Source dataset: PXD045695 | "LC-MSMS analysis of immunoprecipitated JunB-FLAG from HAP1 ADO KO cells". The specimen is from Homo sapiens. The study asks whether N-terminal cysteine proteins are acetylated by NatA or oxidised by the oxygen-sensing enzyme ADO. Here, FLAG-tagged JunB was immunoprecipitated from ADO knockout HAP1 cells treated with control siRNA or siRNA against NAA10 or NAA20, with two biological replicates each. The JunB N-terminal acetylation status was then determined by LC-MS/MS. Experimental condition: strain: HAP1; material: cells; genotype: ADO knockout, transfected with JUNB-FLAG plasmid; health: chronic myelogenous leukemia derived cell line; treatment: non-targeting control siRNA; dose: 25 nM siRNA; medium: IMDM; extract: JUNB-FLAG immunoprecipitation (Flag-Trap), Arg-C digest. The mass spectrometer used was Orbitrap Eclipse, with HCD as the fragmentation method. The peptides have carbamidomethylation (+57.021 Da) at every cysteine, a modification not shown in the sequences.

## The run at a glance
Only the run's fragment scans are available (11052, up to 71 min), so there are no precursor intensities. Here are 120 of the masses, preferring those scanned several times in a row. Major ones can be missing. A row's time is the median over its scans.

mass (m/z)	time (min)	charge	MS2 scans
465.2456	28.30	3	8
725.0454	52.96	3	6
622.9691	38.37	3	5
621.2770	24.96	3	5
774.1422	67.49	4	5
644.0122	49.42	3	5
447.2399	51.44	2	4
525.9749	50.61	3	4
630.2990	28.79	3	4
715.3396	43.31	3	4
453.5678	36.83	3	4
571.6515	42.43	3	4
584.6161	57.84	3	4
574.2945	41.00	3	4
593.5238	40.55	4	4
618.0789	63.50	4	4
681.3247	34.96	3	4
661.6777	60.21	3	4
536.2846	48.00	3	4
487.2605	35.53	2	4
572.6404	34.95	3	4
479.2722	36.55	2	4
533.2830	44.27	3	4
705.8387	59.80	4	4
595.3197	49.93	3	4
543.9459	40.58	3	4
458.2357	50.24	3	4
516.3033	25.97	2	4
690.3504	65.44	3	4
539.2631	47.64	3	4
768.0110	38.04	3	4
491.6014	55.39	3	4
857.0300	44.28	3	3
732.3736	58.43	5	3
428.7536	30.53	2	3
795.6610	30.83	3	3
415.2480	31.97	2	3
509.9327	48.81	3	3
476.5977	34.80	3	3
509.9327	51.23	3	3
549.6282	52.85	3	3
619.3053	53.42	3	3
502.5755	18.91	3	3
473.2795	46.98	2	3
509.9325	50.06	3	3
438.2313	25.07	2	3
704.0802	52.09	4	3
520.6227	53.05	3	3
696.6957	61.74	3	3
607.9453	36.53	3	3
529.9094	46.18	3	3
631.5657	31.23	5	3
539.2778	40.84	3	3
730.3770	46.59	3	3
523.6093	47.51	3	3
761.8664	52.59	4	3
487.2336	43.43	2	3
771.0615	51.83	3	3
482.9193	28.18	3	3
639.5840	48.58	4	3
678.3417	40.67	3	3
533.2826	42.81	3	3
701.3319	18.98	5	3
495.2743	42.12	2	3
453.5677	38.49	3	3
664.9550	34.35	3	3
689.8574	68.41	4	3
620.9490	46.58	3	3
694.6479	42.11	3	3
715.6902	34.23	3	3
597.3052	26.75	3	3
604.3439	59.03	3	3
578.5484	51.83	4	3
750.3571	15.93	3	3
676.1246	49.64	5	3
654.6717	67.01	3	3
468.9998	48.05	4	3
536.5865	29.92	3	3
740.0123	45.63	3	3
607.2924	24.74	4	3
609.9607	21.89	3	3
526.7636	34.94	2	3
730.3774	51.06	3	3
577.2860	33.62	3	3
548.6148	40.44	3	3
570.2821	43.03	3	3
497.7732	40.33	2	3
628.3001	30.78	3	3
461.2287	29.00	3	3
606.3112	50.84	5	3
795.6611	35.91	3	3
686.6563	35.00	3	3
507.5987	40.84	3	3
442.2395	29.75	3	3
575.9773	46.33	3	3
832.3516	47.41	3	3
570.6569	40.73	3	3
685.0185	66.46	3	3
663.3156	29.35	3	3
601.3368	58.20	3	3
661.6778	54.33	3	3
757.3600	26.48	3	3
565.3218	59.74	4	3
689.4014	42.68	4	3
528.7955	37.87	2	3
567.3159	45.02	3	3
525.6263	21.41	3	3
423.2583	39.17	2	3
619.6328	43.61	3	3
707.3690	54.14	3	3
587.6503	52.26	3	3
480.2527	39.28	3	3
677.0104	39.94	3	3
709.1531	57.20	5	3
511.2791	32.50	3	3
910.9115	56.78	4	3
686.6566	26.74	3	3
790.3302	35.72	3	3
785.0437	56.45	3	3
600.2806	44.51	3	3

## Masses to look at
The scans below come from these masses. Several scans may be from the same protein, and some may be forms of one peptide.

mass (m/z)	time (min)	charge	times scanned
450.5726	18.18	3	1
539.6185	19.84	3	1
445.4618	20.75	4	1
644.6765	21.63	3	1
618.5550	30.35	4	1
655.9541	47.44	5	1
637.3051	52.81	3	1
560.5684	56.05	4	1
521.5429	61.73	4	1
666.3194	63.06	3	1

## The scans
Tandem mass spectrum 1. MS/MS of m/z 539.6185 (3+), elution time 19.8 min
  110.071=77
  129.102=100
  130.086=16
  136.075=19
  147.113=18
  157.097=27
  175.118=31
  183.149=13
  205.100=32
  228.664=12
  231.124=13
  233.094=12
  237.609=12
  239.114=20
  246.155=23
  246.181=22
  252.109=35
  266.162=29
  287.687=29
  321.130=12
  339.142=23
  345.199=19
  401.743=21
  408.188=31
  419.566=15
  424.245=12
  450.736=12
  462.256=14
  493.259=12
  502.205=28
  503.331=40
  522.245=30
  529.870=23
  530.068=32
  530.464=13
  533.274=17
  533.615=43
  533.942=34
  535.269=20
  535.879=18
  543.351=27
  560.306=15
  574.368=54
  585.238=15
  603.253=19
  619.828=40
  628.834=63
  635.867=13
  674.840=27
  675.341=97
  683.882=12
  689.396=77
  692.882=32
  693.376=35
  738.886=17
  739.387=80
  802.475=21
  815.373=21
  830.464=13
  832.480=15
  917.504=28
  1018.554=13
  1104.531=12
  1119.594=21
Putative IDs:
1. TMKHTTDLDASKIR (0.99)
Fragment ions:
y6: 689.40
immonium H: 110.07
y11^2: 628.83
y5: 574.37
prec-H2O^3: 533.62
y4: 503.33
y11-H2O^2: 619.83
prec-NH3^3: 533.94
y12^2: 692.88
a2: 205.10
y1: 175.12
b7^2: 408.19
b9^2: 522.25
internal KH: 266.16
y5^2: 287.69
y8: 917.50
y7^2: 401.74
y7: 802.48
b7: 815.37
y10: 1119.59
internal HT: 239.11
y6^2: 345.20
y10^2: 560.31
y12^3: 462.26
y9: 1018.55
b2: 233.09
y12-H2O^2: 683.88

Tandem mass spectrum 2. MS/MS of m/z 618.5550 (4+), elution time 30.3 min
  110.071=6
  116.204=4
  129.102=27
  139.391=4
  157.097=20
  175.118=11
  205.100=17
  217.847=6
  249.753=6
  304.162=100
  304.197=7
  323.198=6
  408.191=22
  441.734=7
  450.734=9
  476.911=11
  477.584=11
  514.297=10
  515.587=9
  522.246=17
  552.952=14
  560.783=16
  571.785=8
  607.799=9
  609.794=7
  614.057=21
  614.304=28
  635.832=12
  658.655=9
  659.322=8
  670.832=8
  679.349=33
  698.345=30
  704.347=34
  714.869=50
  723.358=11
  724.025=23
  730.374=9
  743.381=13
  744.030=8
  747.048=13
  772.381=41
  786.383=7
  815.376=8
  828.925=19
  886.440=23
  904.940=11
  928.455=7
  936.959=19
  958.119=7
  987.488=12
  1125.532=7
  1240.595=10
Compared with scan 1, this peptide measures about 854.36 Da heavier. The peaks in common include that scan's b7, b7^2, b9^2 and y1. Moved by the same mass, divided by the ion's charge: scan 1's y5^2 to 714.87 (y12^2 here), y6^2 to 772.38 (y13^2 here), y7^2 to 828.93 (y14^2 here), y10^2 to 987.49 (y17^2 here), y12^3 to 747.05 (y19^3 here).
Putative IDs:
1. TMKHTTDLDASKIRSGYFDER (0.99)
Fragment ions:
y2: 304.16
y12^2: 714.87
y13^2: 772.38
y18^3: 704.35
y11^2: 679.35
prec-NH3^4: 614.30
y15^2: 886.44
b7^2: 408.19
prec-H2O^4: 614.06
y14^2: 828.93
y16^2: 936.96
b9^2: 522.25
a2: 205.10
y14^3: 552.95
y19^3: 747.05
y10^2: 635.83
y17^2: 987.49
y12^3: 476.91
b19^3: 723.36
y1: 175.12
y17^3: 658.66
y9^2: 571.79
b7: 815.38
y11-NH3^2: 670.83
b8: 928.46
y9-NH3: 1125.53
immonium H: 110.07

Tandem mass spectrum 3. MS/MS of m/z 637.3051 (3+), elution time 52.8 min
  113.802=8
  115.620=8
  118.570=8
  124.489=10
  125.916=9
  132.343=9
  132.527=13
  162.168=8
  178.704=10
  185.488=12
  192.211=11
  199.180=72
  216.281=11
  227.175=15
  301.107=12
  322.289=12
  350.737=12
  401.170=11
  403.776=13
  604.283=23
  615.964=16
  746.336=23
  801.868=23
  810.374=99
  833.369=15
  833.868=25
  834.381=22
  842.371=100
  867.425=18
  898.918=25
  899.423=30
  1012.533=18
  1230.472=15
Putative IDs:
1. LIQERGWEFM[Oxidation]WNER (0.90)
Fragment ions:
y12^2: 842.37
y12-CH4SO^2: 810.37
a2: 199.18
y13^2 M+1: 899.42
y12-NH3^2: 833.87
y13^2: 898.92
y4: 604.28
b8: 1012.53
b2: 227.18
y12-H2O^2: 833.37

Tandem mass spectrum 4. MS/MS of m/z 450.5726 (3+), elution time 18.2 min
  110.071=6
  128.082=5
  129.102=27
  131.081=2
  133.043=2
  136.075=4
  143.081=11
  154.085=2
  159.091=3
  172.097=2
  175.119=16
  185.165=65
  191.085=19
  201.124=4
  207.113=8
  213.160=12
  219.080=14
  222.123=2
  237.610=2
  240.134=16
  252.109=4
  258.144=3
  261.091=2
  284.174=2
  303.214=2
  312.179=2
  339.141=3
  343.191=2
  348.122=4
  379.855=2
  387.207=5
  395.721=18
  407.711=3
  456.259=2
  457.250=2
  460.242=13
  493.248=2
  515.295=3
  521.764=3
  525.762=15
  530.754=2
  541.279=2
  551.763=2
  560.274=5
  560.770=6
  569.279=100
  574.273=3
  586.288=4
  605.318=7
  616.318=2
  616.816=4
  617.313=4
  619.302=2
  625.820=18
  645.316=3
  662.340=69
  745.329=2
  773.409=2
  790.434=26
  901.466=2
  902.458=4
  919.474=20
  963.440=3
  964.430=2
Putative IDs:
1. VISMEKGGNMKR (0.99)
Fragment ions:
y10^2: 569.28
y6: 662.34
a2: 185.17
y7: 790.43
y8: 919.47
internal SM-CO: 191.09
y11^2: 625.82
y7^2: 395.72
y1: 175.12
internal EK-H2O: 240.13
y9^2: 525.76
internal SM: 219.08
y8^2: 460.24
b2: 213.16
y5: 605.32
y10-NH3^2: 560.77
b5: 560.27
y7-NH3^2: 387.21
internal SME: 348.12
y11-NH3^2: 617.31
y11-H2O^2: 616.82
internal IS: 201.12
y8-NH3: 902.46
y6-NH3: 645.32
internal EK: 258.14
y7-NH3: 773.41
y8-H2O: 901.47
internal ME: 261.09
y2: 303.21
y10^3: 379.86

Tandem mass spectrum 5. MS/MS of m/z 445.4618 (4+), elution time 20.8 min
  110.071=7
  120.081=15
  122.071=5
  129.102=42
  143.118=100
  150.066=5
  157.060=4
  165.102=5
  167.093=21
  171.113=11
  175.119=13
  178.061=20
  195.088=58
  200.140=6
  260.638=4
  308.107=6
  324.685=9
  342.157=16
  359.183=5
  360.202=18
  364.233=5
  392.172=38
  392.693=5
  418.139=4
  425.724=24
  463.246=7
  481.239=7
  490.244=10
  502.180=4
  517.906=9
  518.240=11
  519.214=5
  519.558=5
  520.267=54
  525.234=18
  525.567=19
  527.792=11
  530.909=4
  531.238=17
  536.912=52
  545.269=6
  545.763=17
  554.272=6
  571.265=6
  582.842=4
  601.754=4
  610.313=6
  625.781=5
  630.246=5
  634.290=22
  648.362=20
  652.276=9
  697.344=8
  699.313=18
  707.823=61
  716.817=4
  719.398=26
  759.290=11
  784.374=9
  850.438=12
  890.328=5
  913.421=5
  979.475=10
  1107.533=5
Putative IDs:
1. GIGHFCQEMAKKGCR (0.99)
Fragment ions:
a2: 143.12
y11^2: 707.82
internal GH: 195.09
y4: 520.27
y13^3: 536.91
y3: 392.17
y6: 719.40
y7^2: 425.72
y10^2: 634.29
internal GH-CO: 167.09
y5: 648.36
y6^2: 360.20
y11-NH3^2: 699.31
y9-NH3^2: 545.76
internal GHF: 342.16
immonium F: 120.08
y1: 175.12
y7: 850.44
b2: 171.11
y12^3 M+1: 518.24
y8^2: 490.24
y8: 979.48
y12^3: 517.91
y5^2: 324.69
immonium H: 110.07
y8-H2O^2: 481.24
internal FC: 308.11
y9-H2O^2: 545.27
y9^2: 554.27
a3: 200.14
y10-NH3^2: 625.78
y9: 1107.53
internal CQE: 418.14
y4^2: 260.64
Looks chimeric with: SNFKTCEESSFCKR/4 at m/z 445.70, with y3 463.25, y4 610.31, y5 697.34, y6 784.37, y7 913.42

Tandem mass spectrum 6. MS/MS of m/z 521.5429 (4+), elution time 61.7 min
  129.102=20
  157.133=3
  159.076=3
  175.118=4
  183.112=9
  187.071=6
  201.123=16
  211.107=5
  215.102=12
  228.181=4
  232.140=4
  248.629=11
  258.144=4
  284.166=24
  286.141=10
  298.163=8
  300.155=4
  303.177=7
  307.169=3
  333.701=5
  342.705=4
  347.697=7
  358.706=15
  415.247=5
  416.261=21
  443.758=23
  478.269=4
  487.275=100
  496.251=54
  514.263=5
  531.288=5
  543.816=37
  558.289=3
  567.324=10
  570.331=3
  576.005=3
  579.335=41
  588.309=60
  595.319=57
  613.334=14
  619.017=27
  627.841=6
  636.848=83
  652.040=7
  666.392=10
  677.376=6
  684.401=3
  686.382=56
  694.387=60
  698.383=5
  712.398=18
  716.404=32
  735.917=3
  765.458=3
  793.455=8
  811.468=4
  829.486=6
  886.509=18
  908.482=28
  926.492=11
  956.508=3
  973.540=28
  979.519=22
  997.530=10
Putative IDs:
1. EVERVVVDALSGLKGDLAGR (0.99)
Fragment ions:
y10^2: 487.28
y13^2: 636.85
b6-H2O: 694.39
y6: 588.31
b5-H2O: 595.32
y14^2: 686.38
b4-H2O: 496.25
y12^2: 579.34
y11^2: 543.82
y7: 716.40
b8-H2O: 908.48
y10: 973.54
y18^3: 619.02
y9^2: 443.76
b9-H2O: 979.52
y4: 416.26
b6: 712.40
y9: 886.51
a2: 201.12
y7^2: 358.71
b5: 613.33
internal VD: 215.10
b8: 926.49
b4-H2O^2: 248.63
b9: 997.53
internal VDA: 286.14
b5-H2O^2: 298.16
b7-H2O: 793.46
y3: 303.18
b6-H2O^2: 347.70
y19^3: 652.04
y14-H2O^2: 677.38
internal DA: 187.07
b12^2: 627.84
y8: 829.49
y5: 531.29
b2-H2O: 211.11
b4: 514.26
y8^2: 415.25
internal LSG: 258.14
y1: 175.12
internal DAL: 300.16
y10-H2O^2: 478.27
y2: 232.14
b7: 811.47
y17^3: 576.01
internal DA-CO: 159.08
y12-H2O^2: 570.33
a6: 684.40
y15^2: 735.92
y10-NH3: 956.51
b5^2: 307.17

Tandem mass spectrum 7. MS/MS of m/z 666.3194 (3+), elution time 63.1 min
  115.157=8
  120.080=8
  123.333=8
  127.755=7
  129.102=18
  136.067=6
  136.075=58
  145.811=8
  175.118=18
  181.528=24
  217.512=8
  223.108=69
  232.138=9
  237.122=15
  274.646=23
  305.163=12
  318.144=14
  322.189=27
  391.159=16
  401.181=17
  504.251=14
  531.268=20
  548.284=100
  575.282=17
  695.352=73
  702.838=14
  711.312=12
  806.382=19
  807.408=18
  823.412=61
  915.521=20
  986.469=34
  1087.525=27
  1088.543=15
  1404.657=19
Putative IDs:
1. SYTGLAPGYTYQFPEFR (0.99)
Fragment ions:
y4: 548.28
y5: 695.35
a2: 223.11
y6: 823.41
immonium Y: 136.08
y7: 986.47
y2: 322.19
y8: 1087.53
y4^2: 274.65
y11: 1404.66
y6-NH3: 806.38
y1: 175.12
b6-H2O: 575.28
b4-H2O: 391.16
y11^2: 702.84
b5-H2O: 504.25
internal PGY: 318.14
y2-NH3: 305.16
immonium F: 120.08

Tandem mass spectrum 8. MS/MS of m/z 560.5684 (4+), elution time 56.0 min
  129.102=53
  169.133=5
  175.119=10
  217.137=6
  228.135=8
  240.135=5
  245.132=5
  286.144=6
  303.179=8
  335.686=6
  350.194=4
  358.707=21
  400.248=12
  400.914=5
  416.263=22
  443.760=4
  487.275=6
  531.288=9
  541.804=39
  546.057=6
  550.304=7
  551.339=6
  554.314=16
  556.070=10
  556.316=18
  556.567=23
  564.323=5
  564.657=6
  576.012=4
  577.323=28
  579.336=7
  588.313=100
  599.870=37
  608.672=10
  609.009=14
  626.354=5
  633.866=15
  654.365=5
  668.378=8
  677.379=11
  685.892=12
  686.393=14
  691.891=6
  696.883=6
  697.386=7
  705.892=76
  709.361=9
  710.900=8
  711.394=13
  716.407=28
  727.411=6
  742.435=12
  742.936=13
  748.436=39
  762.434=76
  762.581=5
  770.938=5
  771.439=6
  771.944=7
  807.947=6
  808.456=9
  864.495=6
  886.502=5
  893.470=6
Against scan 6, the neutral mass is about 156.10 Da heavier. Shared peaks include scan 6's y7, y7^2, y9, y9^2, y10^2, y12^2, y14^2 and y17^3. Moved by the same mass, divided by the ion's charge: that scan's b12^2 to 705.89 (b13^2 here).
Putative IDs:
1. REVERVVVDALSGLKGDLAGR (0.99)
Fragment ions:
y6: 588.31
b14^2: 762.43
b13^2: 705.89
b9^2: 541.80
b10^2: 577.32
y7: 716.41
prec-NH3^4 M+1: 556.57
y4: 416.26
y7^2: 358.71
prec-NH3^4: 556.32
b11^2: 633.87
y14^2: 686.39
b17^3 M+1: 609.01
b12^2: 677.38
prec-H2O^4: 556.07
b17^3: 608.67
y1: 175.12
y5: 531.29
y3: 303.18
b12-H2O^2: 668.38
y12^2: 579.34
b13-NH3^2: 697.39
b13-H2O^2: 696.88
y10^2: 487.28
y15-NH3^2: 727.41
y6-NH3^2: 286.14
b5^2: 335.69
y9: 886.50
y9^2: 443.76
y17^3: 576.01
y7-NH3^2: 350.19

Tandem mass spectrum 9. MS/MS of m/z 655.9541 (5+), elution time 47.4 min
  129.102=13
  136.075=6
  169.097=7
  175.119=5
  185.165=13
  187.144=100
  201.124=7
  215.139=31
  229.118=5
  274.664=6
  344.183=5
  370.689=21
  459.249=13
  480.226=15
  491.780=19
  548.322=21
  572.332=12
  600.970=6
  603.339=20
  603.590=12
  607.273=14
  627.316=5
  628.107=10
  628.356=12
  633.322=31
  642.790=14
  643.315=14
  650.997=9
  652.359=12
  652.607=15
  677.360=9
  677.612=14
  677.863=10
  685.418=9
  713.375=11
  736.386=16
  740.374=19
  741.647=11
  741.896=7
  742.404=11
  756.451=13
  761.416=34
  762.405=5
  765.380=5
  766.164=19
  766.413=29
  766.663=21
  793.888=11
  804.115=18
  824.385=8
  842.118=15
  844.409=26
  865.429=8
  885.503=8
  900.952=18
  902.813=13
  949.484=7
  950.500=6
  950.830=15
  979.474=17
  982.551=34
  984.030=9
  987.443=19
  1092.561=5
Putative IDs:
1. TIVITSHPGQIVKHGDIKCVLNEGMPIYR (0.90)
Fragment ions:
a2: 187.14
b2: 215.14
y4: 548.32
y12^2: 740.37
y8: 979.47
y6: 736.39
y22^3: 842.12
y25^3 M+1: 950.83
b14^2: 756.45
prec-H2O^5: 652.36
y17^3: 677.36
y7: 865.43
y4^2: 274.66
y25^3: 950.50
immonium Y: 136.08
y9: 1092.56
y1: 175.12

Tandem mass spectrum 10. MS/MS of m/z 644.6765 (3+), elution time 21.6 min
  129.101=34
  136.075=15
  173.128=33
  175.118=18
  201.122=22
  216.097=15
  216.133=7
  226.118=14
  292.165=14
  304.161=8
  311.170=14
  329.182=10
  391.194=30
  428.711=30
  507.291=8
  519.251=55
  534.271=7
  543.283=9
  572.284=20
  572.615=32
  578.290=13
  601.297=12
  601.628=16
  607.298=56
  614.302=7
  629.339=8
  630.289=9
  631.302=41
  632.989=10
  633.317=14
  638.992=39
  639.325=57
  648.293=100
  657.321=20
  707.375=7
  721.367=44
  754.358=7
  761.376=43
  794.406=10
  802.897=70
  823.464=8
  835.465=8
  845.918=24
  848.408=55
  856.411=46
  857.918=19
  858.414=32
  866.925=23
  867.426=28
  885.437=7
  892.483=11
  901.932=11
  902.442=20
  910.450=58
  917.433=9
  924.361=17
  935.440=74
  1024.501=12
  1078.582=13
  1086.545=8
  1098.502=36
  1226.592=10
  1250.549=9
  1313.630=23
Putative IDs:
1. KLALQKNVICDKCEGR (0.90)
Fragment ions:
prec-NH3^3 M+1: 639.33
y5-H2O: 631.30
prec-NH3^3: 638.99
y14^2: 845.92
y1: 175.12
y7: 924.36
y10: 1250.55

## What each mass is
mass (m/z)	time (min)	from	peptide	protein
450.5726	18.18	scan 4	VISMEKGGNMKR	CKMT1A (or a close relative)
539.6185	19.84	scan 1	TMKHTTDLDASKIR	CKMT1A
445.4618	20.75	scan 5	GIGHFCQEMAKKGCR	SDSL
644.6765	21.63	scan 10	KLALQKNVICDKCEGR	DNAJA1
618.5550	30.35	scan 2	TMKHTTDLDASKIRSGYFDER	CKMT1A
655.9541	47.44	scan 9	TIVITSHPGQIVKHGDIKCVLNEGMPIYR	DNAJA1
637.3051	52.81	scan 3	LIQERGWEFM[Oxidation]WNER	CKMT1A (or a close relative)
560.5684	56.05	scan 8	REVERVVVDALSGLKGDLAGR	CKMT1A
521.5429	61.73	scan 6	EVERVVVDALSGLKGDLAGR	CKMT1A
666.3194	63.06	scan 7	SYTGLAPGYTYQFPEFR	MSI1

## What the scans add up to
- Scans 1, 2, 3, 4, 6 and 8: 6 peptides of Creatine kinase U-type, mitochondrial (CKMT1A, P12532). These scans cover residues 137-157, 185-205, 270-281 and 296-309 of its 417 residues. 2 of the peptides could also come from a close relative.
- Scans 9 and 10: 2 peptides of DnaJ homolog subfamily A member 1 (DNAJA1, P31689). These scans cover residues 125-140 and 284-312 of its 397 residues.